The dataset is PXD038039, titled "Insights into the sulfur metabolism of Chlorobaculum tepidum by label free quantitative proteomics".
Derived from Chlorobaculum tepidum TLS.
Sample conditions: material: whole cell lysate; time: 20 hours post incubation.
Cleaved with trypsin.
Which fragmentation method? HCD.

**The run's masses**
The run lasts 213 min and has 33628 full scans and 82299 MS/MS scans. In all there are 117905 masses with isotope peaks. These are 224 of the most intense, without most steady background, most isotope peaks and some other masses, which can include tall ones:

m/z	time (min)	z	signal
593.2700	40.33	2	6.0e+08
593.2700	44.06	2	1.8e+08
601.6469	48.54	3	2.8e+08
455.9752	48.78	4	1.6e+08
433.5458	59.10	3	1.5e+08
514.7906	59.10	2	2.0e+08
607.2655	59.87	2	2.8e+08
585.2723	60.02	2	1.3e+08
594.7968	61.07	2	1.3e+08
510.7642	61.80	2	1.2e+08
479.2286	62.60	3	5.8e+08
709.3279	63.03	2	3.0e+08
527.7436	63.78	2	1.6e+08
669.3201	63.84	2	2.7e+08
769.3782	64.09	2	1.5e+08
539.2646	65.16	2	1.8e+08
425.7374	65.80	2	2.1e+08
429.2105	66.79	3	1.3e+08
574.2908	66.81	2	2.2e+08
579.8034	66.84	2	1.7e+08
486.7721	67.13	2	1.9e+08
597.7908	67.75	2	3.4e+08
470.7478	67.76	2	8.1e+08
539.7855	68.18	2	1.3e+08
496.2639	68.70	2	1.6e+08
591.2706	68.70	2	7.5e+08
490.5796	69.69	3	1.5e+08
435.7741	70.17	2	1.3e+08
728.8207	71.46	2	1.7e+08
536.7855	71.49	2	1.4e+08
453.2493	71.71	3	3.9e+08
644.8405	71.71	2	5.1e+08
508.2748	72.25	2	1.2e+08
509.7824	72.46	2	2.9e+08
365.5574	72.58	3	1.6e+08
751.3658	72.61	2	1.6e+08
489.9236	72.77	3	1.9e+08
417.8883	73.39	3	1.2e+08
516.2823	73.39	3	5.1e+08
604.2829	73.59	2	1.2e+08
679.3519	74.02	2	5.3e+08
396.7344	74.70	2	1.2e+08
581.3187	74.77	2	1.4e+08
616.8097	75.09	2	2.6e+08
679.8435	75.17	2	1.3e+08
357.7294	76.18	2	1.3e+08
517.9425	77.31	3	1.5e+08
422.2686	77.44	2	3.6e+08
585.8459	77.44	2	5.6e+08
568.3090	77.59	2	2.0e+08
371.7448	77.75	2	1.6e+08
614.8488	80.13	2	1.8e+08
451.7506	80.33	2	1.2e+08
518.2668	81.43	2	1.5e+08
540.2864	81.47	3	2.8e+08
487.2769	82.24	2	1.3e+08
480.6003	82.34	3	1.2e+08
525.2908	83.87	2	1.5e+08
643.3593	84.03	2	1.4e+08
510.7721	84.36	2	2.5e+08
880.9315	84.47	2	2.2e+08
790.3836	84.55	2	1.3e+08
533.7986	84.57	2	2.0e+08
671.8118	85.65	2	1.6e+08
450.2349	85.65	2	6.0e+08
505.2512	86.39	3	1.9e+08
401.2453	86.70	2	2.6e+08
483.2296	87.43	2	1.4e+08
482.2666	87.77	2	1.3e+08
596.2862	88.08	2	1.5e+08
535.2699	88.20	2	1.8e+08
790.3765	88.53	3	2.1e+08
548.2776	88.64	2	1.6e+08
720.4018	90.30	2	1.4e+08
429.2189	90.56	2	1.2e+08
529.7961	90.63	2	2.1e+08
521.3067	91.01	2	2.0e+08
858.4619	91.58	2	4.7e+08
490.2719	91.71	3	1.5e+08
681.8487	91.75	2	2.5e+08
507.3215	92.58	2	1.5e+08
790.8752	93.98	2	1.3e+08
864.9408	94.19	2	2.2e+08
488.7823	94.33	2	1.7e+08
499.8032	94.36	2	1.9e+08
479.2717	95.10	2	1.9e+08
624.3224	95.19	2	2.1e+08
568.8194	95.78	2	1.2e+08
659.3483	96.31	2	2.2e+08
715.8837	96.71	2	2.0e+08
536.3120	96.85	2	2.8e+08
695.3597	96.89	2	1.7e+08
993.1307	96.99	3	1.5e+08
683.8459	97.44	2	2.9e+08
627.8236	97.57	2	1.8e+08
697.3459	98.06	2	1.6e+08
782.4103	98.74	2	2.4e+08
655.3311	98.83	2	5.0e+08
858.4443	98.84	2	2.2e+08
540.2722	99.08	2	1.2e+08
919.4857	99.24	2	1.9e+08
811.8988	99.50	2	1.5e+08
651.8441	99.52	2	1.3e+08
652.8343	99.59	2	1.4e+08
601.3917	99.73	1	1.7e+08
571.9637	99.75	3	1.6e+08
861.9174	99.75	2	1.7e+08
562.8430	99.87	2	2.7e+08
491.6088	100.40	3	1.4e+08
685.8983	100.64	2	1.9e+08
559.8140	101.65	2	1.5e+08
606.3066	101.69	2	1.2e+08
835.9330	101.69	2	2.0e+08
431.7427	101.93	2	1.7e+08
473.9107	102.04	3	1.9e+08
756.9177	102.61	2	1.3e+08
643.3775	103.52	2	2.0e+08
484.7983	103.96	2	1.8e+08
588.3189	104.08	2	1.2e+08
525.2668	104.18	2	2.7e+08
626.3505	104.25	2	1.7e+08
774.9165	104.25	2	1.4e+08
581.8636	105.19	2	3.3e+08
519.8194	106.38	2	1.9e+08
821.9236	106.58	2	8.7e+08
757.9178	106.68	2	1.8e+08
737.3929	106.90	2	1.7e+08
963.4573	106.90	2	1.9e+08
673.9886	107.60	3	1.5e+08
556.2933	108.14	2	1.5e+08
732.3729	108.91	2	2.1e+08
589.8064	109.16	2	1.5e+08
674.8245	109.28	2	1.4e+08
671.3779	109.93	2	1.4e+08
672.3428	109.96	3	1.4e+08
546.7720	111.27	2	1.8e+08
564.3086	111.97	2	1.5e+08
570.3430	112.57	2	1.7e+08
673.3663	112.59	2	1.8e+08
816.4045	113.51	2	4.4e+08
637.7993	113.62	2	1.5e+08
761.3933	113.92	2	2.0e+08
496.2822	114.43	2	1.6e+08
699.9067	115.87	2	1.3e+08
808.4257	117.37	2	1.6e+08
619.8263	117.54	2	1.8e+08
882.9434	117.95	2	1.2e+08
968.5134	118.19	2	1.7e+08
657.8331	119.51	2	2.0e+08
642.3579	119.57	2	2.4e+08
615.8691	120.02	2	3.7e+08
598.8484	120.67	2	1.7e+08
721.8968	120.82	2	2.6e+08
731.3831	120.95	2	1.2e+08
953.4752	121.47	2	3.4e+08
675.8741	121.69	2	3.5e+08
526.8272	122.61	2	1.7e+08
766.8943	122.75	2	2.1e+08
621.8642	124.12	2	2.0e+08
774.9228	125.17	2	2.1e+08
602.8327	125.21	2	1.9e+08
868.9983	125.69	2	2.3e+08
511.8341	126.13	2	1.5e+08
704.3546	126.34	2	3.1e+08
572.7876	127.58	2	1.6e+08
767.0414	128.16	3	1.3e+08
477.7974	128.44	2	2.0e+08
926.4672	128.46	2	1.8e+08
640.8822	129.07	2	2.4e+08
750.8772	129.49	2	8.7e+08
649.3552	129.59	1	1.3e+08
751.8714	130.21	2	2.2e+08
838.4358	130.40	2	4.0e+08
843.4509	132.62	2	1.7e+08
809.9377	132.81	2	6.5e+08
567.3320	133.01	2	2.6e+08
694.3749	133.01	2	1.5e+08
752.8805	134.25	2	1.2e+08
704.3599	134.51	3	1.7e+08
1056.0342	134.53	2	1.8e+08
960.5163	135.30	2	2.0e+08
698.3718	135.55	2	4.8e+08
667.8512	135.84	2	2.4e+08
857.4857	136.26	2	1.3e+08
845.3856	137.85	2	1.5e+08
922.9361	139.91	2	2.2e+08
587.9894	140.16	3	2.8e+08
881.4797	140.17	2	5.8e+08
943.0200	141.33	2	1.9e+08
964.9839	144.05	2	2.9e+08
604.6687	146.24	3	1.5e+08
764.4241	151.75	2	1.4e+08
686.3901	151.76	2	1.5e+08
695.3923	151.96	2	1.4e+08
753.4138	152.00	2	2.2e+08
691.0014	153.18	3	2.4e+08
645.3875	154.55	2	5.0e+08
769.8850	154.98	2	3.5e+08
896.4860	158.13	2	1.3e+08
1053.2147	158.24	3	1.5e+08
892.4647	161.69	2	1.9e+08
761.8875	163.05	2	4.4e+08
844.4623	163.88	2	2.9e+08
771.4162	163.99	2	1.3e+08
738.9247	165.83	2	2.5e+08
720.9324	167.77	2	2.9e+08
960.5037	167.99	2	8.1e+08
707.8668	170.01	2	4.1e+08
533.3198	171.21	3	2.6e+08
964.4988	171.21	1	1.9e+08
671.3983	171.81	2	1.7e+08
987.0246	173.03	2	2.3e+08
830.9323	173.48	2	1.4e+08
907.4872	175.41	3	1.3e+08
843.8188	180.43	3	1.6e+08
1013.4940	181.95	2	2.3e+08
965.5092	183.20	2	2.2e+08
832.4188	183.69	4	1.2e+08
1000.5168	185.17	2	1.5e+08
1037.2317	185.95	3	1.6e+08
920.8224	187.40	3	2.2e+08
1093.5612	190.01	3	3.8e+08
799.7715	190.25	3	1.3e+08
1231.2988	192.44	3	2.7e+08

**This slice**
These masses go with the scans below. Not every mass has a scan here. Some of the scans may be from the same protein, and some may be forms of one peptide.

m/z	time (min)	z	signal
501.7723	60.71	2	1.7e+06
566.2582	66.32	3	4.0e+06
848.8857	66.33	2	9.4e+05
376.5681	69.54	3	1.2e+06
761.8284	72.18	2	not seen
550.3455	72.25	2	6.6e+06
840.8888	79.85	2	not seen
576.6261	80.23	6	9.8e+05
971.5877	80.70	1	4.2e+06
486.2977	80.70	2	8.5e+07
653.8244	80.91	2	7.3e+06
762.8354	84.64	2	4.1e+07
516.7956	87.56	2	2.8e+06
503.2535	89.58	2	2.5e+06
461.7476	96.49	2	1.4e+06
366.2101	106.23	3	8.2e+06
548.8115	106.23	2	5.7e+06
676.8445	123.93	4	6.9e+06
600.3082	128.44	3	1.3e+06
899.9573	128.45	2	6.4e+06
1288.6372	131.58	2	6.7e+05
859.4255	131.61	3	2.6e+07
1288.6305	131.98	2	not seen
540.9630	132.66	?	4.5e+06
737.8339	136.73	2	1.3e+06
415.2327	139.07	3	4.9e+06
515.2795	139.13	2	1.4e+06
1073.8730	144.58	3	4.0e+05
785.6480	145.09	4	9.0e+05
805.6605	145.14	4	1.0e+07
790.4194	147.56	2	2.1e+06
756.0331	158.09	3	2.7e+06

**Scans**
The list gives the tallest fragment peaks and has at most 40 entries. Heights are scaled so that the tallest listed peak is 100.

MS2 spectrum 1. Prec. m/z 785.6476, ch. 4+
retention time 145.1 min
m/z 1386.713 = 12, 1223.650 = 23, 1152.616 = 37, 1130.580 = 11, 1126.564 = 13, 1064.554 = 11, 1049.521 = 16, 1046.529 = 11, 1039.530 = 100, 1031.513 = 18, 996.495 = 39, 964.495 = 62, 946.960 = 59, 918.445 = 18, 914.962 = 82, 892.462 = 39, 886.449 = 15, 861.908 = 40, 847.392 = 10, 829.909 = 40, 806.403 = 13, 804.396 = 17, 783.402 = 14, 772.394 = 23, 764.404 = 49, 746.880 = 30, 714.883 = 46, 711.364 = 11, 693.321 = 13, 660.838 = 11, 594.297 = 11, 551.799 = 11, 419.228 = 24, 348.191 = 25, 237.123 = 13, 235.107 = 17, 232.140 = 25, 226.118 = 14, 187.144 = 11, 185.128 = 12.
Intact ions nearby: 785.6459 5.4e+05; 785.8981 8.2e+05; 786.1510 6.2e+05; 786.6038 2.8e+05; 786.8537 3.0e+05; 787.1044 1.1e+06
Suggested sequence: LKDGTYQAATVVGLDDATLFGRPEM[Oxidation]LEGR
Estimated confidence: 0.90
Other contenders: nothing close
Peak assignments: 232.140 [y2] | 660.838 [y11 2+] | 711.364 [y12 2+] | 714.883 [y13-CH4SO 2+] | 746.880 [y13 2+] | 772.394 [y14-CH4SO 2+] | 783.402 [y7-CH4SO] | 804.396 [y14 2+] | 806.403 [b7] | 829.909 [y15-CH4SO 2+] | 847.392 [y7] | 861.908 [y15 2+] | 886.449 [y16-CH4SO 2+] | 914.962 [y17-CH4SO 2+] | 918.445 [y16 2+] | 946.960 [y17 2+] | 964.495 [y18-CH4SO 2+] | 996.495 [y18 2+] | 1031.513 [b10-H2O] | 1049.521 [b10] | 1130.580 [b11-H2O]
Probably mixed in: IAYAIFQGLQQYR [z=2] - 185.128 [b2] | 348.191 [b3] | 419.228 [b4] | 594.297 [y4] | 764.404 [y6] | 892.462 [y7] | 1039.530 [y8] | 1152.616 [y9] | 1223.650 [y10] | 1386.713 [y11]

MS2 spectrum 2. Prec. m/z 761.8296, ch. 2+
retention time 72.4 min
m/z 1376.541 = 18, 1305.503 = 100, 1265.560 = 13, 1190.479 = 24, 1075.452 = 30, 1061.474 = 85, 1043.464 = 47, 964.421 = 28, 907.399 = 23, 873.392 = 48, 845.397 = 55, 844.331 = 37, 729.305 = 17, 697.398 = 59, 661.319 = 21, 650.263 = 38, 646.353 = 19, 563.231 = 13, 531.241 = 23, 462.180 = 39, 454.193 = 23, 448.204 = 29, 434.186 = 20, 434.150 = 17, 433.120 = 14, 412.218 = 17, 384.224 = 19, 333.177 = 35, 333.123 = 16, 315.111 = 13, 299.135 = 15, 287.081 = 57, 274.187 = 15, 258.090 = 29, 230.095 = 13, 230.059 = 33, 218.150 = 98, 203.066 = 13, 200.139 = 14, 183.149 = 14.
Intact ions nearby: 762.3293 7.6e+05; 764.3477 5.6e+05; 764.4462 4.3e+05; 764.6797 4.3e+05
Suggested sequence: no reliable match

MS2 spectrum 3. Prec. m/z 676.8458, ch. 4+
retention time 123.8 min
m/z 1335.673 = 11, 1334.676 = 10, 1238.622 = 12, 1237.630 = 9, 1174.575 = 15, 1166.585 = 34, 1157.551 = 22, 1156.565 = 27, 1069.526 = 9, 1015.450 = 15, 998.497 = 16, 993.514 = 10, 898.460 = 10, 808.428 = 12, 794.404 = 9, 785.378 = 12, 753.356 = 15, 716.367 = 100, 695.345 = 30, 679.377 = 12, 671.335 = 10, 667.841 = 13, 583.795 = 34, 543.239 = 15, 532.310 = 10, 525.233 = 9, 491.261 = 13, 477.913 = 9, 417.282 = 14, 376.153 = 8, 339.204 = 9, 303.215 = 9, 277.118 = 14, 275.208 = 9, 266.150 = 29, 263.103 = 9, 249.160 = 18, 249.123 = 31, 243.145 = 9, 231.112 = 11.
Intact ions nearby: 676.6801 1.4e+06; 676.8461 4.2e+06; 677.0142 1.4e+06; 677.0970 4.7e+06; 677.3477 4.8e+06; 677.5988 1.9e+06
Suggested sequence: EFLNKPAATSDVPPAPAGFDFDAAKK
Estimated confidence: 0.99
Other contenders: nothing close
Peak assignments: 243.145 [int(NK)] | 249.123 [a2] | 263.103 [int(FD)] | 266.150 [int(PPA)] | 275.208 [y2] | 277.118 [b2] | 417.282 [y4] | 477.913 [y14 3+] | 491.261 [int(PPAPAG)] | 532.310 [y5] | 543.239 [int(PAATSD)] | 583.795 [y11 2+] | 667.841 [y13 2+] | 679.377 [y6] | 716.367 [y14 2+] | 794.404 [y7] | 998.497 [y9] | 1069.526 [y10] | 1156.565 [b11-H2O] | 1157.551 [b11-NH3] | 1166.585 [y11] | 1174.575 [b11] | 1237.630 [y12] | 1334.676 [y13] | 1335.673 [y13 isotope]

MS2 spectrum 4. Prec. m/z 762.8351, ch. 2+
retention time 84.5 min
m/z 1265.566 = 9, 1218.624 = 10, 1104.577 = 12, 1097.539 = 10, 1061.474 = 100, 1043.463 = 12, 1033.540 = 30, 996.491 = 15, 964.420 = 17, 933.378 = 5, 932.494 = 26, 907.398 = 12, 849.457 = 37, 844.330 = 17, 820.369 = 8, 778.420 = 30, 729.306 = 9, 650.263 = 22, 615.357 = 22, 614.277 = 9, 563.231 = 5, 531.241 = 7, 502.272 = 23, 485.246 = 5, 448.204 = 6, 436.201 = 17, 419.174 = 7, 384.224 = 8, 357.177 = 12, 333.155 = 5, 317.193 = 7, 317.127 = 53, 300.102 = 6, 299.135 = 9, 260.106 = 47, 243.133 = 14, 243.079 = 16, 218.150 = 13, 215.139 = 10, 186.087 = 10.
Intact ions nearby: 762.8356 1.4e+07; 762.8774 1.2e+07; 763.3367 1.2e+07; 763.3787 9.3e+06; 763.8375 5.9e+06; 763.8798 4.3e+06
Suggested sequence: MQGFPGSGISDDDAK
Estimated confidence: 0.99
Other contenders: nothing close
Peak assignments: 186.087 [int(QG)] | 218.150 [y2] | 243.079 [b2-NH3] | 260.106 [b2] | 299.135 [int(PGSG)] | 300.102 [b3-NH3] | 317.127 [b3] | 333.155 [int(QGF)] | 448.204 [y4] | 531.241 [y11 2+] | 563.231 [y5] | 650.263 [y6] | 820.369 [y8] | 907.398 [y9] | 964.420 [y10] | 1043.463 [y11-H2O] | 1061.474 [y11] | 1265.566 [y13]
Probably mixed in: LENATM[Oxidation]AYLGQAAR [z=2] - 243.133 [b2] | 317.193 [y3] | 357.177 [b3] | 502.272 [y5] | 615.357 [y6] | 778.420 [y7] | 849.457 [y8] | 996.491 [y9] | 1097.539 [y10]

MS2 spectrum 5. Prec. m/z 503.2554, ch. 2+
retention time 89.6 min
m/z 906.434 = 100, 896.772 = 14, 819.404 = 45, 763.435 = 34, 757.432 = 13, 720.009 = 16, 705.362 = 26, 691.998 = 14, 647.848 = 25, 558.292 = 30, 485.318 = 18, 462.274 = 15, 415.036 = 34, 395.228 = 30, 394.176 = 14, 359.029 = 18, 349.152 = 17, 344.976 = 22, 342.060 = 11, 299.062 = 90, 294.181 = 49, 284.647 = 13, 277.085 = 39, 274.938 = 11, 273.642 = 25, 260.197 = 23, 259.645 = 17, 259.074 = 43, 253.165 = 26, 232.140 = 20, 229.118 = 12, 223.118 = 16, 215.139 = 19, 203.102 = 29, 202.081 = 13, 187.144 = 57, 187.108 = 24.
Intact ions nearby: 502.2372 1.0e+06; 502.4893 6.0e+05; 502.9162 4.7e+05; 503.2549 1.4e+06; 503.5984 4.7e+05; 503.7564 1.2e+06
Suggested sequence: VSNFYTFK
Estimated confidence: 0.99
Other contenders: nothing close
Peak assignments: 187.108 [b2] | 294.181 [y2] | 349.152 [int(SNF)] | 395.228 [y3] | 558.292 [y4] | 705.362 [y5] | 819.404 [y6] | 906.434 [y7]

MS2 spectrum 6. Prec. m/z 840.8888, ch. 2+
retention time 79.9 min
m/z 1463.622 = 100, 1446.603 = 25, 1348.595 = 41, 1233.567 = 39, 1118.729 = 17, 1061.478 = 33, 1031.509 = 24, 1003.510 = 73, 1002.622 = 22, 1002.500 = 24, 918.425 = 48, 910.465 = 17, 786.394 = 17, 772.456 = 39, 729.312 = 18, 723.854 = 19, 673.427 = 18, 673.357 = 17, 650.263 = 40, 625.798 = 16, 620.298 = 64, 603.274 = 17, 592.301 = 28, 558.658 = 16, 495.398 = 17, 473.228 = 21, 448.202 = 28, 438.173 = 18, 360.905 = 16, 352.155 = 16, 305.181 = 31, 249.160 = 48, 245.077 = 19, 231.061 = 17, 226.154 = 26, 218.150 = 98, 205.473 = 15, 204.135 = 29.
Compared with scan 4, this peptide measures about 156.11 Da heavier. The peaks in common include scan 4's y2, y4, y6 and y11. Moved by the same mass: that scan's b3 to 473.228 (b4 here).
Suggested sequence: RMQGFPGSGISDDDAK
Estimated confidence: 0.90
Other contenders: nothing close
Peak assignments: 218.150 [y2] | 231.061 [int(DD)] | 448.202 [y4] | 473.228 [b4] | 592.301 [a5] | 603.274 [b5-NH3] | 620.298 [b5] | 650.263 [y6] | 918.425 [b9] | 1003.510 [a10] | 1031.509 [b10] | 1061.478 [y11] | 1233.567 [b12] | 1348.595 [b13] | 1446.603 [b14-NH3] | 1463.622 [b14]

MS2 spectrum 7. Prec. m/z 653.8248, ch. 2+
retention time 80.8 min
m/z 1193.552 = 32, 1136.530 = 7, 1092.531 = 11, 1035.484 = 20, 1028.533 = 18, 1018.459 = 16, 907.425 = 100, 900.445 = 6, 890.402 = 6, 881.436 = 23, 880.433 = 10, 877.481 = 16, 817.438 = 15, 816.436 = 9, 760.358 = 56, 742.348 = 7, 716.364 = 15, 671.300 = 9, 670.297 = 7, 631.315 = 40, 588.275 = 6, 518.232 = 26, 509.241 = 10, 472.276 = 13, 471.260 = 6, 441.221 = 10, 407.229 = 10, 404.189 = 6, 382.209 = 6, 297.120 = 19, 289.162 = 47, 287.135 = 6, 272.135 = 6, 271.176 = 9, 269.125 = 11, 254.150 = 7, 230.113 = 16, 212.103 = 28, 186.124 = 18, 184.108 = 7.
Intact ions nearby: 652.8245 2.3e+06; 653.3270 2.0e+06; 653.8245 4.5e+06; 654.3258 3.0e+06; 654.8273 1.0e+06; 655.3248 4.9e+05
Suggested sequence: IGTQFEINDNR
Estimated confidence: 0.99
Other contenders: nothing close
Peak assignments: 212.103 [int(TQ-H2O)] | 230.113 [int(TQ)] | 254.150 [b3-H2O] | 269.125 [int(GTQ-H2O)] | 272.135 [y2-NH3] | 287.135 [int(GTQ)] | 289.162 [y2] | 382.209 [b4-H2O] | 404.189 [y3] | 509.241 [y8-H2O 2+] | 518.232 [y4] | 588.275 [y10-H2O 2+] | 631.315 [y5] | 742.348 [y6-H2O] | 760.358 [y6] | 890.402 [y7-NH3] | 907.425 [y7] | 1018.459 [y8-NH3] | 1035.484 [y8] | 1136.530 [y9] | 1193.552 [y10]

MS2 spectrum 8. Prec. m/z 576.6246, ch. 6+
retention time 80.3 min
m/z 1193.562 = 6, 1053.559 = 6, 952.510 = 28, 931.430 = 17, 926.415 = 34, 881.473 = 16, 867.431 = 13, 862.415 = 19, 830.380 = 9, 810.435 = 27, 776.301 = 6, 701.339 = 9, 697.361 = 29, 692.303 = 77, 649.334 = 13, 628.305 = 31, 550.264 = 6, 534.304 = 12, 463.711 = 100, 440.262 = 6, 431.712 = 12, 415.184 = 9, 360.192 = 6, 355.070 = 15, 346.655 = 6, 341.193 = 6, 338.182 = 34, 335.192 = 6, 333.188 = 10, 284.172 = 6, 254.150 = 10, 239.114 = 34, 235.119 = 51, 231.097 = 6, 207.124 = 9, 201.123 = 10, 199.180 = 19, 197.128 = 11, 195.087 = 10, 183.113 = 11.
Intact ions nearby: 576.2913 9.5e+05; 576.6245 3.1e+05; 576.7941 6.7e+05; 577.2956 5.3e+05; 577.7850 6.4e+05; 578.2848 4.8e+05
Suggested sequence: no peptide assigned
Several fragments fit a peptide of similar m/z: THVPVYVTENM[Oxidation]VGHK [z=3] - 239.114 [b2] | 284.172 [y2] | 338.182 [b3] | 341.193 [y3] | 440.262 [y4] | 534.304 [b5] | 701.339 [y6] | 830.380 [y7] | 931.430 [y8] | 1193.562 [y10]

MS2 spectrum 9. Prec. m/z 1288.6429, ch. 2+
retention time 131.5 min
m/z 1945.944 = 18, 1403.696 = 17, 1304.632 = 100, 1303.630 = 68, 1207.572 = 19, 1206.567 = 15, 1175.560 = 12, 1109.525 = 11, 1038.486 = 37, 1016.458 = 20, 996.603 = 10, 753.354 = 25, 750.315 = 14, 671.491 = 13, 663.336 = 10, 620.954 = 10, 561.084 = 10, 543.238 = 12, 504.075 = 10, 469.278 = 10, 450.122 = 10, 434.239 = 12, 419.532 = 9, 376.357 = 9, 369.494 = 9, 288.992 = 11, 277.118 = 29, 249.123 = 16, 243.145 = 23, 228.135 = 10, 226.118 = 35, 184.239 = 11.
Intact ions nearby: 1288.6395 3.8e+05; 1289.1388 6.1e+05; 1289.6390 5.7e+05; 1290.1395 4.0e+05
Relative to scan 3, this peptide measures about 128.08 Da lighter. Recurring here: that scan's b2. Shifted by that mass: scan 3's y11 to 1038.486 (y10 here), y12 to 1109.525 (y11 here), y13 to 1206.567 (y12 here).
Suggested sequence: EFLNKPAATSDVPPAPAGFDFDAAK
Estimated confidence: 0.60
Other contenders: something else [0.40]
Peak assignments: 226.118 [int(PAG)] | 249.123 [a2] | 277.118 [b2] | 434.239 [int(PPAPA)] | 543.238 [int(PAATSD)] | 1038.486 [y10] | 1109.525 [y11] | 1206.567 [y12] | 1207.572 [y12 isotope] | 1303.630 [y13] | 1304.632 [y13 isotope]

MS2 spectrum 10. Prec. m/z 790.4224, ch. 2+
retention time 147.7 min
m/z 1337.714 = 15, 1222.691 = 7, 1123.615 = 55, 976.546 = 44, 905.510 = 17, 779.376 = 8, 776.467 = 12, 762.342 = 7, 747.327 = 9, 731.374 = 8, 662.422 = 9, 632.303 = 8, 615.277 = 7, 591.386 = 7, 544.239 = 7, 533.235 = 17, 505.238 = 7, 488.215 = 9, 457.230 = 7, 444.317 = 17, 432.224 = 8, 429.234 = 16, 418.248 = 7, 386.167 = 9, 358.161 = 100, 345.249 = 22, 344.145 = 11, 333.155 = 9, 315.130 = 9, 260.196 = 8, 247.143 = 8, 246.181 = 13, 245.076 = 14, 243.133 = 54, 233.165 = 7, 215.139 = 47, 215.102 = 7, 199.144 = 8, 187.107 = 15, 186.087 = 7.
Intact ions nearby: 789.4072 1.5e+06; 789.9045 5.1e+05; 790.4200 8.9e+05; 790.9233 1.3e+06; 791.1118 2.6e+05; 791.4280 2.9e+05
Suggested sequence: IEDVFAENAFVVVK
Estimated confidence: 0.99
Other contenders: nothing close
Peak assignments: 186.087 [int(NA)] | 187.107 [int(DV-CO)] | 199.144 [int(VV)] | 215.102 [int(DV)] | 215.139 [a2] | 243.133 [b2] | 245.076 [int(ED)] | 246.181 [y2] | 247.143 [int(VF)] | 315.130 [int(AEN)] | 333.155 [int(NAF)] | 344.145 [int(EDV)] | 345.249 [y3] | 358.161 [b3] | 386.167 [int(AENA)] | 429.234 [a4] | 432.224 [int(NAFV)] | 444.317 [y4] | 457.230 [b4] | 591.386 [y5] | 662.422 [y6] | 776.467 [y7] | 905.510 [y8] | 976.546 [y9] | 1123.615 [y10] | 1222.691 [y11] | 1337.714 [y12]

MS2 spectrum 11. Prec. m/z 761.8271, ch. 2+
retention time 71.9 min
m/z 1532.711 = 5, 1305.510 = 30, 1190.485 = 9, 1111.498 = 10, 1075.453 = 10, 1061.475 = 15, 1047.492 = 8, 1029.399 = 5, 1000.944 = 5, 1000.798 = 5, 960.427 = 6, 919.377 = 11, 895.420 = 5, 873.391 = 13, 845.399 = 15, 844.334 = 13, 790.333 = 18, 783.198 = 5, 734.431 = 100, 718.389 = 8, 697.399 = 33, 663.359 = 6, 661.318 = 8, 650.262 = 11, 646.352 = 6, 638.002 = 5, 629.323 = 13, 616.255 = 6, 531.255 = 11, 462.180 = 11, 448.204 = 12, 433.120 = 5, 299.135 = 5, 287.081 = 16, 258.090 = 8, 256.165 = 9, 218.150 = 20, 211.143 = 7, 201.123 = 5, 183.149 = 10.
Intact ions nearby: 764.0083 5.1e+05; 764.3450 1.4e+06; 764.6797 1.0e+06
Suggested sequence: no peptide assigned

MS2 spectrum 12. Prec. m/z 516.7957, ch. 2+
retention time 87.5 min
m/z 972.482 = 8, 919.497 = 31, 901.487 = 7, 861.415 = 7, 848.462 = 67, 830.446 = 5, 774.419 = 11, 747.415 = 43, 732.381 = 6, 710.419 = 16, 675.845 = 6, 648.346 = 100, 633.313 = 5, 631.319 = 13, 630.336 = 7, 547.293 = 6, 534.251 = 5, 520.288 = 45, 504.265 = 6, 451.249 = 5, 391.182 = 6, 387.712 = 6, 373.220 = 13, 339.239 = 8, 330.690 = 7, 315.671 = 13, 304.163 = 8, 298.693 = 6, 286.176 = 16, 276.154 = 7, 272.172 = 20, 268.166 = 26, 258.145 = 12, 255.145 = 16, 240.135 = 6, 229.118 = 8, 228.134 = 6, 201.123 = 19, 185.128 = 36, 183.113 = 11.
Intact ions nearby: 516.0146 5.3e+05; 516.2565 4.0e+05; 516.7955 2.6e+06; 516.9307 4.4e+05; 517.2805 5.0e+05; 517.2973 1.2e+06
Suggested sequence: LATVQFTPR
Estimated confidence: 0.99
Other contenders: nothing close
Peak assignments: 183.113 [int(TV-H2O)] | 185.128 [b2] | 201.123 [int(TV)] | 228.134 [int(VQ)] | 255.145 [y2-NH3] | 268.166 [b3-H2O] | 272.172 [y2] | 286.176 [b3] | 315.671 [y5-H2O 2+] | 373.220 [y3] | 451.249 [y8-H2O 2+] | 520.288 [y4] | 630.336 [y5-H2O] | 631.319 [y5-NH3] | 648.346 [y5] | 747.415 [y6] | 830.446 [y7-H2O] | 848.462 [y7] | 901.487 [y8-H2O] | 919.497 [y8]

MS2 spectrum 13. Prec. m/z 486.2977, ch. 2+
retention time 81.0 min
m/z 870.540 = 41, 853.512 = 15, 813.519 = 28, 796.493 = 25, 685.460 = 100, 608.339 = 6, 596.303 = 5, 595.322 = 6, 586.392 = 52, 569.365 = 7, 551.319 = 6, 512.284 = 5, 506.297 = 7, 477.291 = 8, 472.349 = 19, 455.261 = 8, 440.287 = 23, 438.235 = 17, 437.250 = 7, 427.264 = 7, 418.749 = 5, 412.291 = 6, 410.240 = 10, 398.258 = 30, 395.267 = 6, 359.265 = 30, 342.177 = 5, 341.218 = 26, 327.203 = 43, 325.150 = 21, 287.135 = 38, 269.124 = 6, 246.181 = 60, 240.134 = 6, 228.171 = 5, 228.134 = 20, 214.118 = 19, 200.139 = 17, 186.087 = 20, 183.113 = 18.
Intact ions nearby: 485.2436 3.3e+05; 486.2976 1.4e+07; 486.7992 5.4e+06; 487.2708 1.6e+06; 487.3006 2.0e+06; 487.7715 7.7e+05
Suggested sequence: TGQVNLIVK
Estimated confidence: 0.99
Other contenders: nothing close
Peak assignments: 186.087 [int(GQ)] | 200.139 [int(QV-CO)] | 214.118 [int(VN)] | 228.134 [int(QV)] | 228.171 [y2-H2O] | 246.181 [y2] | 269.124 [b3-H2O] | 287.135 [b3] | 327.203 [int(VNL)] | 341.218 [int(NLI)] | 342.177 [int(QVN)] | 359.265 [y3] | 427.264 [y8-NH3 2+] | 440.287 [int(VNLI)] | 455.261 [int(QVNL)] | 472.349 [y4] | 477.291 [p-H2O 2+] | 569.365 [y5-NH3] | 586.392 [y5] | 595.322 [b6-H2O] | 596.303 [b6-NH3] | 685.460 [y6] | 796.493 [y7-NH3] | 813.519 [y7] | 853.512 [y8-NH3] | 870.540 [y8]

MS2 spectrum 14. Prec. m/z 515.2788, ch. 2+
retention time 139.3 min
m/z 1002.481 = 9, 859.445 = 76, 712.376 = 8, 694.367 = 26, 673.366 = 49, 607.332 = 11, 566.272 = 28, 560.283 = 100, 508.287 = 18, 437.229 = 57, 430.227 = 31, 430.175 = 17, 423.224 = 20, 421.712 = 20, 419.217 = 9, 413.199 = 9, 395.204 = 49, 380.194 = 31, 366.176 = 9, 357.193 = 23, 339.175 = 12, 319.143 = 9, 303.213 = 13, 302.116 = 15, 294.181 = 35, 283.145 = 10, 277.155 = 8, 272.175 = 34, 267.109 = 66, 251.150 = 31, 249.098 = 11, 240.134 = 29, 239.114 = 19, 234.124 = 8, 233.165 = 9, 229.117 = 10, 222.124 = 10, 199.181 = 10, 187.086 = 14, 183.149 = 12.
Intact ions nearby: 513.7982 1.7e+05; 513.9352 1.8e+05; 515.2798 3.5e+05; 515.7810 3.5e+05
Suggested sequence: GIWLHEKF
Estimated confidence: 0.99
Other contenders: nothing close
Peak assignments: 277.155 [y2-NH3] | 294.181 [y2] | 357.193 [b3] | 380.194 [int(LHE)] | 395.204 [int(HEK)] | 421.712 [y6-NH3 2+] | 423.224 [y3] | 430.227 [y6 2+] | 437.229 [int(WLH)] | 508.287 [int(LHEK)] | 560.283 [y4] | 566.272 [int(WLHE)] | 607.332 [b5] | 673.366 [y5] | 859.445 [y6]

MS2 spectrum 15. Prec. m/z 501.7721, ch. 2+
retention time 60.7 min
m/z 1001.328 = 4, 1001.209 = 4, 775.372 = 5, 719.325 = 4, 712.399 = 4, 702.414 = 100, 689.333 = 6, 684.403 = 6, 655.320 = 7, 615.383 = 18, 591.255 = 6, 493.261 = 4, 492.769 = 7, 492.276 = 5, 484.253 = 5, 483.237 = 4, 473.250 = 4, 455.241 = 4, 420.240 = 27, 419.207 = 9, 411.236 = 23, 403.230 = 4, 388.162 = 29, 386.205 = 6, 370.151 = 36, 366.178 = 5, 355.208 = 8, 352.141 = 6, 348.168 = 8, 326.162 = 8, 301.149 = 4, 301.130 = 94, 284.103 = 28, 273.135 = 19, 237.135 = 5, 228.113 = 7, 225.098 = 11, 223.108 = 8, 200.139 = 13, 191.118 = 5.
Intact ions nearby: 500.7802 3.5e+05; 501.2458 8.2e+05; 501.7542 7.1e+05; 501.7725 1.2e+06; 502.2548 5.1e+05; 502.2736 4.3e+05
Suggested sequence: YHSLVVER
Estimated confidence: 0.99
Other contenders: nothing close
Peak assignments: 225.098 [int(HS)] | 273.135 [a2] | 301.130 [b2] | 370.151 [b3-H2O] | 386.205 [y3-NH3] | 388.162 [b3] | 403.230 [y3] | 411.236 [y7-H2O 2+] | 420.240 [y7 2+] | 483.237 [b4-H2O] | 492.769 [p-H2O 2+] | 493.261 [p-NH3 2+] | 615.383 [y5] | 684.403 [y6-H2O] | 702.414 [y6]

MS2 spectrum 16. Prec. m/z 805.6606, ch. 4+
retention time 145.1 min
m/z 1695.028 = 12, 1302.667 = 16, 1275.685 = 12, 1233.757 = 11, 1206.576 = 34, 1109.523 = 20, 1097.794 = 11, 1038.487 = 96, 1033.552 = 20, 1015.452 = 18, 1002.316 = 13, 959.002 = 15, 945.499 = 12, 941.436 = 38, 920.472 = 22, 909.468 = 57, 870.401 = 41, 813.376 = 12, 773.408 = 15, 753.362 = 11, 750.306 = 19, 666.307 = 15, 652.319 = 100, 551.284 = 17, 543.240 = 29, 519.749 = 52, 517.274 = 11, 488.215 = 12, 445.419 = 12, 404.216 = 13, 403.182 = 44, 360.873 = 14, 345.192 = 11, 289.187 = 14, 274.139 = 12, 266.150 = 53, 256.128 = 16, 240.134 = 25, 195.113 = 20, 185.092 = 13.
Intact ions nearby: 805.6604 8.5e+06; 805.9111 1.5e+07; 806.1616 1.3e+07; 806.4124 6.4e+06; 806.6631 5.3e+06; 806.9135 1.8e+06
Suggested sequence: TTAELKEFLNKPAATSDVPPAPAGFDFDAAK
Estimated confidence: 0.99
Other contenders: nothing close
Peak assignments: 185.092 [b2-H2O] | 195.113 [int(PP)] | 240.134 [int(PAA)] | 256.128 [b3-H2O] | 266.150 [int(PPA)] | 274.139 [b3] | 289.187 [y3] | 403.182 [b4] | 404.216 [y4] | 488.215 [int(PAGFD)] | 519.749 [y10 2+] | 543.240 [int(PAATSD)] | 551.284 [y5] | 652.319 [y13 2+] | 666.307 [y6] | 773.408 [b7] | 813.376 [y7] | 870.401 [y8] | 909.468 [b17 2+] | 920.472 [b8] | 941.436 [y9] | 959.002 [b18 2+] | 1033.552 [b9] | 1038.487 [y10] | 1109.523 [y11] | 1206.576 [y12] | 1275.685 [b11]

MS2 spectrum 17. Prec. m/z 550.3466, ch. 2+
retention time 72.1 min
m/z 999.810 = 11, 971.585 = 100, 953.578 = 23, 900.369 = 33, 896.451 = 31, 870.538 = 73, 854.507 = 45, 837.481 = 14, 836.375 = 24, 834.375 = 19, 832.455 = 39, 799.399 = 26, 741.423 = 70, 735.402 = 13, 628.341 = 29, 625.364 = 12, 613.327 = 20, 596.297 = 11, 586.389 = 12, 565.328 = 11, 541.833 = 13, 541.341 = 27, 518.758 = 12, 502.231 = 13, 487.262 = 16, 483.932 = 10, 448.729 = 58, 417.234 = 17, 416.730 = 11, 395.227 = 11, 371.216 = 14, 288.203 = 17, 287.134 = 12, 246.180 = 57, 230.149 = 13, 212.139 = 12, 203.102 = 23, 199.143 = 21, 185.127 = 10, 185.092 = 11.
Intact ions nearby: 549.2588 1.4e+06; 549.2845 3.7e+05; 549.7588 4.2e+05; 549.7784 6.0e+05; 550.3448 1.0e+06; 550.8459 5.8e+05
Relative to scan 13, the neutral mass is about 128.10 Da heavier. Recurring here: that scan's y2, y5 and y8.
Suggested sequence: KTGQVNLIVK
Estimated confidence: 0.99
Other contenders: nothing close
Peak assignments: 212.139 [b2-H2O] | 230.149 [b2] | 246.180 [y2] | 287.134 [int(TGQ)] | 371.216 [b7 2+] | 541.341 [p-H2O 2+] | 541.833 [p-NH3 2+] | 586.389 [y5] | 628.341 [b6] | 741.423 [b7] | 837.481 [b8-NH3] | 854.507 [b8] | 870.538 [y8] | 953.578 [b9] | 971.585 [y9]

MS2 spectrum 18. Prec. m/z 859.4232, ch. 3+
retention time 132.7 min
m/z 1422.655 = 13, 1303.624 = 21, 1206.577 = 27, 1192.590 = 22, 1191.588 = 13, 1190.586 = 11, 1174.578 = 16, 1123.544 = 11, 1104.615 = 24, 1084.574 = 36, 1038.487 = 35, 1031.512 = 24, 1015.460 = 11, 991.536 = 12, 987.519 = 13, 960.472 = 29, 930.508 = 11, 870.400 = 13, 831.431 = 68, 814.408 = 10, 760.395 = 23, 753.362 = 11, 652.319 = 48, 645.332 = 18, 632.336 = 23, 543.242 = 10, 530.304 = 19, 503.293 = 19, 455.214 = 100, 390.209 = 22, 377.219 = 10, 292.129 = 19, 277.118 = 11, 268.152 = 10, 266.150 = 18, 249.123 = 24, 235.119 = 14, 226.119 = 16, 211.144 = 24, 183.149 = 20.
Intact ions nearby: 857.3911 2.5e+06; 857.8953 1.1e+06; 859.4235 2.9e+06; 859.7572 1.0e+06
Relative to scan 3, this peptide measures about 128.11 Da lighter. Recurring here: scan 3's b2 and b11. Moved by the same mass, divided by the ion's charge: scan 3's y9 to 870.400 (y8 here), y11 to 1038.487 (y10 here), y13 to 1206.577 (y12 here), y14 2+ to 652.319 (y13 2+ here).
Suggested sequence: EFLNKPAATSDVPPAPAGFDFDAAK
Estimated confidence: 0.90
Other contenders: nothing close
Peak assignments: 226.119 [int(PAG)] | 249.123 [a2] | 266.150 [int(PPA)] | 277.118 [b2] | 543.242 [int(PAATSD)] | 632.336 [b5] | 652.319 [y13 2+] | 870.400 [y8] | 1038.487 [y10] | 1174.578 [b11] | 1206.577 [y12] | 1303.624 [y13]
Probably mixed in: LDIPHPEYGTATTFAEAQEITNR [z=3] - 390.209 [y3] | 503.293 [y4] | 760.395 [y6] | 831.431 [y7] | 960.472 [y8] | 1031.512 [y9] | 1123.544 [b10]

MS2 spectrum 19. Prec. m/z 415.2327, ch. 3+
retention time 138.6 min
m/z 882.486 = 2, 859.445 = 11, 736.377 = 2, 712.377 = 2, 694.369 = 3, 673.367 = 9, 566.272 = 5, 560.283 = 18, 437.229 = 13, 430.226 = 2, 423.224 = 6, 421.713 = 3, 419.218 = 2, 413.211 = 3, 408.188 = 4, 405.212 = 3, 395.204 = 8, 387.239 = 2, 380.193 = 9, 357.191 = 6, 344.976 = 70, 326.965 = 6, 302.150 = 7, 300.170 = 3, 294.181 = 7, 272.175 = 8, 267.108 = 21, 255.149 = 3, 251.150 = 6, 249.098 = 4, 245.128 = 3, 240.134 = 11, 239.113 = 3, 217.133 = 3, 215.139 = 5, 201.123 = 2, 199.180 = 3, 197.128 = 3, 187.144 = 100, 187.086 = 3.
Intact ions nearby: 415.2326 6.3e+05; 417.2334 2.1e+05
Compared with scan 14, this peptide measures about 214.13 Da heavier. Shared peaks include scan 14's y2, y3, y4, y5, y6 and y6 2+.
Suggested sequence: TIGIWLHEKF
Estimated confidence: 0.99
Other contenders: nothing close
Peak assignments: 187.144 [a2] | 197.128 [b2-H2O] | 215.139 [b2] | 239.113 [int(HE-CO)] | 249.098 [int(HE-H2O)] | 251.150 [int(LH)] | 267.108 [int(HE)] | 272.175 [int(IW-CO)] | 294.181 [y2] | 300.170 [int(IW)] | 357.191 [int(GIW)] | 380.193 [int(LHE)] | 395.204 [int(HEK)] | 405.212 [y3-H2O] | 421.713 [y6-NH3 2+] | 423.224 [y3] | 430.226 [y6 2+] | 437.229 [int(WLH)] | 560.283 [y4] | 566.272 [int(WLHE)] | 673.367 [y5] | 859.445 [y6]

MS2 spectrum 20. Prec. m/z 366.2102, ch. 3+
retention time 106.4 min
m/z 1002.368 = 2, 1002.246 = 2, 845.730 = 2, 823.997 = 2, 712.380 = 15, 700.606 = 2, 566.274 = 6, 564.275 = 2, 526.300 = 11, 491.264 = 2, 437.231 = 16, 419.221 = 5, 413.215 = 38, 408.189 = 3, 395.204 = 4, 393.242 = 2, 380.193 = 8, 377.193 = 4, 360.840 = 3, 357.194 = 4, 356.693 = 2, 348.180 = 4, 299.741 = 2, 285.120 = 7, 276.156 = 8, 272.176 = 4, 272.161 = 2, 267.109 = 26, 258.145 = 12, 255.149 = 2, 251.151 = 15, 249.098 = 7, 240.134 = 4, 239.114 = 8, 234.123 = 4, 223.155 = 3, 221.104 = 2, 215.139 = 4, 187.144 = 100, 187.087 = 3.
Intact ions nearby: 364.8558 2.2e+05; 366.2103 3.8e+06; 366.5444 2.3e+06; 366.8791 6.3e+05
Relative to scan 19, this peptide measures about 147.07 Da lighter. Recurring here: scan 19's b2. Moved by the same mass, divided by the ion's charge: scan 19's y3 to 276.156 (y2 here), y4 to 413.215 (y3 here), y5 to 526.300 (y4 here), y6 to 712.380 (y5 here), y6 2+ to 356.693 (y5 2+ here).
Suggested sequence: TIGIWLHEK
Estimated confidence: 0.99
Other contenders: nothing close
Peak assignments: 187.144 [a2] | 215.139 [b2] | 223.155 [int(LH-CO)] | 239.114 [int(HE-CO)] | 249.098 [int(HE-H2O)] | 251.151 [int(LH)] | 258.145 [y2-H2O] | 267.109 [int(HE)] | 272.161 [b3] | 276.156 [y2] | 348.180 [y5-NH3 2+] | 356.693 [y5 2+] | 357.194 [int(GIW)] | 380.193 [int(LHE)] | 395.204 [y3-H2O] | 413.215 [y3] | 437.231 [int(WLH)] | 526.300 [y4] | 566.274 [int(WLHE)] | 712.380 [y5]

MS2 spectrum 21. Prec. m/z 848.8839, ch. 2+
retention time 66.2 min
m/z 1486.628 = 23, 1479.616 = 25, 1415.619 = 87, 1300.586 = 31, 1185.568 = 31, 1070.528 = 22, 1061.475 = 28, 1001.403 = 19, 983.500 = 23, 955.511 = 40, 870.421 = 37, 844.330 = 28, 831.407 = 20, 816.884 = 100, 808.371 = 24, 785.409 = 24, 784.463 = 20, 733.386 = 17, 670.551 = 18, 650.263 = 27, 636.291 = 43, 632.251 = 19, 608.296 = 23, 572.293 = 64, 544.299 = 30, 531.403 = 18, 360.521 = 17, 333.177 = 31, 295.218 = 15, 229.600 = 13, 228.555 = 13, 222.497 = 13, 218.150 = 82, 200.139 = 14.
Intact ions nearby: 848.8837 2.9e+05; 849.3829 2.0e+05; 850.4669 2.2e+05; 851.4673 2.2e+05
Relative to scan 6, the neutral mass is about 15.99 Da heavier. The peaks in common include scan 6's y2, y6 and y11. Moved by the same mass: scan 6's b5 to 636.291, b14 to 1479.616.
Suggested sequence: RM[Oxidation]QGFPGSGISDDDAK
Estimated confidence: 0.90
Other contenders: nothing close
Peak assignments: 200.139 [y2-H2O] | 218.150 [y2] | 333.177 [y3] | 572.293 [b5-CH4SO] | 608.296 [a5] | 632.251 [y6-H2O] | 636.291 [b5] | 650.263 [y6] | 816.884 [p-CH4SO 2+] | 870.421 [b9-CH4SO] | 983.500 [b10-CH4SO] | 1061.475 [y11] | 1185.568 [b12-CH4SO] | 1300.586 [b13-CH4SO] | 1415.619 [b14-CH4SO] | 1479.616 [b14]

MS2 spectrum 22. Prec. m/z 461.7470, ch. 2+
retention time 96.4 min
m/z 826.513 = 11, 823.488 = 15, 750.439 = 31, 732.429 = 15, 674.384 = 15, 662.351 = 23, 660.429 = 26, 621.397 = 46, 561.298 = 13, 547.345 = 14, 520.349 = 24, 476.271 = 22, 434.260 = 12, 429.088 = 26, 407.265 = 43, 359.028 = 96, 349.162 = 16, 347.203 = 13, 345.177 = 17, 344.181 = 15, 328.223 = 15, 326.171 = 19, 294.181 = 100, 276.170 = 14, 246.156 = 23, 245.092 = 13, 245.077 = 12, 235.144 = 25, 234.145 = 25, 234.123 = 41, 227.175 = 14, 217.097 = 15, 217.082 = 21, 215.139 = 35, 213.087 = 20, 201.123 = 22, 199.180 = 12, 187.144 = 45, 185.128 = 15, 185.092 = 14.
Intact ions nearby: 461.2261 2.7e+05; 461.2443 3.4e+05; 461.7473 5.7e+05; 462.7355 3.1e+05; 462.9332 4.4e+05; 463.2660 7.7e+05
Suggested sequence: GDETLLFK
Estimated confidence: 0.99
Other contenders: nothing close
Peak assignments: 276.170 [y2-H2O] | 294.181 [y2] | 326.171 [int(ETL-H2O)] | 328.223 [int(TLL)] | 344.181 [int(ETL)] | 407.265 [y3] | 520.349 [y4] | 621.397 [y5] | 732.429 [y6-H2O] | 750.439 [y6]

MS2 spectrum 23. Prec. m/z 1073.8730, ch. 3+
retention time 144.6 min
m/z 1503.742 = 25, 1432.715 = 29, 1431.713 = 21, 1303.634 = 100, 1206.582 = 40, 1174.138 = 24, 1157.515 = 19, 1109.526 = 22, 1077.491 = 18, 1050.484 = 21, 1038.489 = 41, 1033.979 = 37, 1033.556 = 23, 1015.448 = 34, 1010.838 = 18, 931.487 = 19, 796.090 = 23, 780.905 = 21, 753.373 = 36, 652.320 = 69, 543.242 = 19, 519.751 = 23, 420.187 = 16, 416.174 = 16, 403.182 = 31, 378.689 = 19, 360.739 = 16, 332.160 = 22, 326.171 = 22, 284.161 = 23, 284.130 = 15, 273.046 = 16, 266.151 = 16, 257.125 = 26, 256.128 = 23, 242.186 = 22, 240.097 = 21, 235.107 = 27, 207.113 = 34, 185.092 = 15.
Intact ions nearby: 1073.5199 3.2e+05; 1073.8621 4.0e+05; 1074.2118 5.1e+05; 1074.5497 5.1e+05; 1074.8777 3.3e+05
Same neutral mass as scan 16, in a different charge state. The peaks in common include scan 16's b4, b9, y10, y10 2+, y11, y12 and y13 2+.
Suggested sequence: TTAELKEFLNKPAATSDVPPAPAGFDFDAAK
Estimated confidence: 0.60
Other contenders: something else [0.40]
Peak assignments: 185.092 [b2-H2O] | 256.128 [b3-H2O] | 266.151 [int(PPA)] | 378.689 [b7-NH3 2+] | 403.182 [b4] | 519.751 [y10 2+] | 543.242 [int(PAATSD)] | 652.320 [y13 2+] | 1033.556 [b9] | 1038.489 [y10] | 1109.526 [y11] | 1206.582 [y12] | 1303.634 [y13]

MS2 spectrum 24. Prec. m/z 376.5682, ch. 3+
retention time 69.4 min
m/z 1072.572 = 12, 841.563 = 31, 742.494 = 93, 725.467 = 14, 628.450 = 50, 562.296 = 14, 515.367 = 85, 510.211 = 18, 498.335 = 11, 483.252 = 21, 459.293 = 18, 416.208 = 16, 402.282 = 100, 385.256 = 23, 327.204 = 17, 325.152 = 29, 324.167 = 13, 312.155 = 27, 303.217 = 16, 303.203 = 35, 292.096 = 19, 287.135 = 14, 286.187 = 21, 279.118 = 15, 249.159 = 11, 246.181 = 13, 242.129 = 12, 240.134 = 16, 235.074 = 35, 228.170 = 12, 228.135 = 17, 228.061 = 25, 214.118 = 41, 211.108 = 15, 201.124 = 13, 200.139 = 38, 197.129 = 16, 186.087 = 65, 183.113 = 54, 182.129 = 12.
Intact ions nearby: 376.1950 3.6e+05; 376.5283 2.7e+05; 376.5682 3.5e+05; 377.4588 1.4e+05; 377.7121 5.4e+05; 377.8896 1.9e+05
Against scan 13, this peptide measures about 156.10 Da heavier. The peaks in common include that scan's b3. Moved by the same mass: that scan's y2 to 402.282 (y3 here), y3 to 515.367 (y4 here), y4 to 628.450 (y5 here), y5 to 742.494 (y6 here), y6 to 841.563 (y7 here).
Suggested sequence: TGQVNLIVKR
Estimated confidence: 0.99
Other contenders: nothing close
Peak assignments: 186.087 [int(GQ)] | 200.139 [int(QV-CO)] | 214.118 [int(VN)] | 228.135 [int(QV)] | 228.170 [int(VK)] | 286.187 [y2-NH3] | 287.135 [b3] | 303.217 [y2] | 327.204 [int(VNL)] | 385.256 [y3-NH3] | 402.282 [y3] | 498.335 [y4-NH3] | 515.367 [y4] | 628.450 [y5] | 725.467 [y6-NH3] | 742.494 [y6] | 841.563 [y7]

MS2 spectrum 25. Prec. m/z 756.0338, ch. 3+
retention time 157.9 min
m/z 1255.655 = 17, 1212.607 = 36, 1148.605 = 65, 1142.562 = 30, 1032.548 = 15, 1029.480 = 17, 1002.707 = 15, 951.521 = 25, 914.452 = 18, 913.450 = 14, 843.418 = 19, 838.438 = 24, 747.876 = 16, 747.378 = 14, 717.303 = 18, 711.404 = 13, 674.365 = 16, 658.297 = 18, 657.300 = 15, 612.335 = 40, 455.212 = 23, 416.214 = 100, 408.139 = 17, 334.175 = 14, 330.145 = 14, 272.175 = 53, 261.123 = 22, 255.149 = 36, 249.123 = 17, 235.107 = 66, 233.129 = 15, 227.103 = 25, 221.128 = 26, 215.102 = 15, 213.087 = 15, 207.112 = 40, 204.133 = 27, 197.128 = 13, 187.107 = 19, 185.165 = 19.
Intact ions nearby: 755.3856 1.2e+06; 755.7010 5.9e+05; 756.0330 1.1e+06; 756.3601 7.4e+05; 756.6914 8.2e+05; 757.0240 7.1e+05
Suggested sequence: no peptide assigned

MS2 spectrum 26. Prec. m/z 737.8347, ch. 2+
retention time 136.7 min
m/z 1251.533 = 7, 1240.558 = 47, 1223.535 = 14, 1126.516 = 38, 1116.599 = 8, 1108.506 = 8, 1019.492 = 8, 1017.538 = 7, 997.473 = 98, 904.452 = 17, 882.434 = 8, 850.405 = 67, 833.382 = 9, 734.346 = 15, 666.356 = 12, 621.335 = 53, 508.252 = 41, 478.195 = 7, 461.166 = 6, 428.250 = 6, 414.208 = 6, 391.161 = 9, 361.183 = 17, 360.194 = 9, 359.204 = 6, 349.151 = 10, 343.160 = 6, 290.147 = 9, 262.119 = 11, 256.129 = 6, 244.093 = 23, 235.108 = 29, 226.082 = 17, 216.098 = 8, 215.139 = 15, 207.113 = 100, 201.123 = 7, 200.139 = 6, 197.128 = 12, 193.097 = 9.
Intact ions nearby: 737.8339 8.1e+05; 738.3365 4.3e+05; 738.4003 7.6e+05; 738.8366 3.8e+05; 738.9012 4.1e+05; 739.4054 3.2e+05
Suggested sequence: SFNEFNDIFADR
Estimated confidence: 0.99
Other contenders: nothing close
Peak assignments: 207.113 [a2] | 216.098 [int(NE-CO)] | 226.082 [int(NE-H2O)] | 235.108 [b2] | 244.093 [int(NE)] | 262.119 [int(FN)] | 290.147 [y2] | 343.160 [int(NDI)] | 349.151 [b3] | 361.183 [y3] | 391.161 [int(FNE)] | 461.166 [b4-NH3] | 478.195 [b4] | 508.252 [y4] | 621.335 [y5] | 833.382 [y7-NH3] | 850.405 [y7] | 997.473 [y8] | 1108.506 [y9-H2O] | 1126.516 [y9] | 1223.535 [y10-NH3] | 1240.558 [y10]
Probably mixed in: VLM[Oxidation]VLGIPYDSPR [z=2] - 359.204 [y3] | 360.194 [b3] | 734.346 [y6] | 904.452 [y8] | 1017.538 [y9] | 1116.599 [y10]

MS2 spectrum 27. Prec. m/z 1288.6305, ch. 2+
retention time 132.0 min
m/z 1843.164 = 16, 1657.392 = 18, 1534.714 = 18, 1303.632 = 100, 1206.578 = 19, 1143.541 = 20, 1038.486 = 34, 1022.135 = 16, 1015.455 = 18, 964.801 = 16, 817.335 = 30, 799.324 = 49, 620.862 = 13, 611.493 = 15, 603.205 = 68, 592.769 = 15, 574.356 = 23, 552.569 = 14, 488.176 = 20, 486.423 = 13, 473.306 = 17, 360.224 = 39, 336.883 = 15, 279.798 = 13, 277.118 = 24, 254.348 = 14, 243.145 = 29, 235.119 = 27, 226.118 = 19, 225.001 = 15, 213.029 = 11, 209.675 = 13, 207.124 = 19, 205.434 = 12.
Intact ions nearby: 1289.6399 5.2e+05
The same neutral mass as scan 18, at another charge. Shared peaks include scan 18's b2, y10, y12 and y13.
Suggested sequence: EFLNKPAATSDVPPAPAGFDFDAAK
Estimated confidence: 0.60
Other contenders: something else [0.40]
Peak assignments: 226.118 [int(PAG)] | 277.118 [b2] | 1038.486 [y10] | 1206.578 [y12] | 1303.632 [y13]

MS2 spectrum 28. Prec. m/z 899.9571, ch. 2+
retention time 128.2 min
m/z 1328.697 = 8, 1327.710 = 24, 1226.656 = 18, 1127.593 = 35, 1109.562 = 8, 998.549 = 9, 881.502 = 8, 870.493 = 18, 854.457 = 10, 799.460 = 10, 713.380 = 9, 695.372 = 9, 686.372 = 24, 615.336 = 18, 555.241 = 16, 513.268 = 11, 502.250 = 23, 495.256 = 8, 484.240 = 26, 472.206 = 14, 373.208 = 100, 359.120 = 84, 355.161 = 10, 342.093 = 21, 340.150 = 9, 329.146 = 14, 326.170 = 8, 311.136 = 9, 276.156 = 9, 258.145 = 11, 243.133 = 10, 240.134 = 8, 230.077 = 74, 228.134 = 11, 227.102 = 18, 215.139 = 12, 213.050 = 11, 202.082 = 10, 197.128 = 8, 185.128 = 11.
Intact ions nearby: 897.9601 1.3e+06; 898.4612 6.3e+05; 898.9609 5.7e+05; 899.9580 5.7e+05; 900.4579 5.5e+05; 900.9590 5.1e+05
Suggested sequence: NDELTVEQALALEPEK
Estimated confidence: 0.99
Other contenders: nothing close
Peak assignments: 185.128 [int(AL)] | 197.128 [int(LT-H2O)] | 202.082 [a2] | 213.050 [b2-NH3] | 215.139 [int(LT)] | 227.102 [int(EP)] | 230.077 [b2] | 243.133 [int(EL)] | 258.145 [y2-H2O] | 276.156 [y2] | 311.136 [int(EQA-H2O)] | 329.146 [int(EQA)] | 342.093 [b3-NH3] | 359.120 [b3] | 373.208 [y3] | 472.206 [b4] | 484.240 [y4-H2O] | 502.250 [y4] | 555.241 [b5-H2O] | 615.336 [y5] | 686.372 [y6] | 799.460 [y7] | 870.493 [y8] | 998.549 [y9] | 1127.593 [y10] | 1226.656 [y11] | 1327.710 [y12]

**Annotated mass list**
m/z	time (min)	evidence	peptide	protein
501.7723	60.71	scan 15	YHSLVVER	pabA
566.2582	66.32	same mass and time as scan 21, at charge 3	RM[Oxidation]QGFPGSGISDDDAK	pscC
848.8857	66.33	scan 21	RM[Oxidation]QGFPGSGISDDDAK	pscC
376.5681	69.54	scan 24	TGQVNLIVKR	pscC
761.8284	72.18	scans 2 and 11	no label	-
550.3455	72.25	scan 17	KTGQVNLIVK	pscC
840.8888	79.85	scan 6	RMQGFPGSGISDDDAK	pscC
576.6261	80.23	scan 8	no label	-
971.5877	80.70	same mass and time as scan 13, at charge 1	TGQVNLIVK	pscC
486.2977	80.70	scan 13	TGQVNLIVK	pscC
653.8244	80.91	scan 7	IGTQFEINDNR	ABC-type export system, membrane protein (Q8KEY1)
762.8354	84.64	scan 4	MQGFPGSGISDDDAK	pscC
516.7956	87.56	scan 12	LATVQFTPR	Carbon-nitrogen hydrolase family protein (Q8KFP8)
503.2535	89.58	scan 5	VSNFYTFK	ABC-type export system, membrane protein (Q8KEY1)
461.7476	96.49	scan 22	GDETLLFK	Carbon-nitrogen hydrolase family protein (Q8KFP8)
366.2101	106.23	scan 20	TIGIWLHEK	pscC
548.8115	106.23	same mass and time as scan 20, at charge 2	TIGIWLHEK	pscC
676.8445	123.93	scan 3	EFLNKPAATSDVPPAPAGFDFDAAKK	pscC
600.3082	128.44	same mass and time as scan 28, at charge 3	NDELTVEQALALEPEK	pabA
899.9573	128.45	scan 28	NDELTVEQALALEPEK	pabA
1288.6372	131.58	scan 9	EFLNKPAATSDVPPAPAGFDFDAAK (uncertain)	pscC, if the peptide is right
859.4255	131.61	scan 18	EFLNKPAATSDVPPAPAGFDFDAAK	pscC
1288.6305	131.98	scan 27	EFLNKPAATSDVPPAPAGFDFDAAK (uncertain)	pscC, if the peptide is right
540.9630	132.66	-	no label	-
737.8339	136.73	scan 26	SFNEFNDIFADR	Carbon-nitrogen hydrolase family protein (Q8KFP8)
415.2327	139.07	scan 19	TIGIWLHEKF	pscC
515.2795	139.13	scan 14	GIWLHEKF	pscC
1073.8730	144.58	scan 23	TTAELKEFLNKPAATSDVPPAPAGFDFDAAK (uncertain)	pscC, if the peptide is right
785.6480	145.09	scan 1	LKDGTYQAATVVGLDDATLFGRPEM[Oxidation]LEGR	ABC-type export system, membrane protein (Q8KEY1)
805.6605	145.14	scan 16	TTAELKEFLNKPAATSDVPPAPAGFDFDAAK	pscC
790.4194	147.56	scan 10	IEDVFAENAFVVVK	ABC-type export system, membrane protein (Q8KEY1)
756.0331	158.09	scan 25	no label	-

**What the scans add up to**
- Scans 1, 5, 7 and 10: 4 peptides of ABC-type export system, membrane protein (CT0551, Q8KEY1). These scans cover residues 109-151, 163-173 and 248-255 of its 384 residues.
- Scans 3, 4, 6, 13, 14, 16, 17, 18, 19, 20, 21 and 24: 11 peptides of Cytochrome c (pscC, O07091). These scans cover residues 115-146 and 171-206 of its 206 residues. Scans 9, 23 and 27 may belong here too.
- Scans 12, 22 and 26: 3 peptides of Carbon-nitrogen hydrolase family protein (CT0274, Q8KFP8). These scans cover residues 4-12, 203-210 and 247-258 of its 271 residues.
- Scans 15 and 28: 2 peptides of Para-aminobenzoate/anthranilate synthase glutamine amidotransferase (pabA, Q8KC61). These scans cover residues 31-46 and 127-134 of its 187 residues.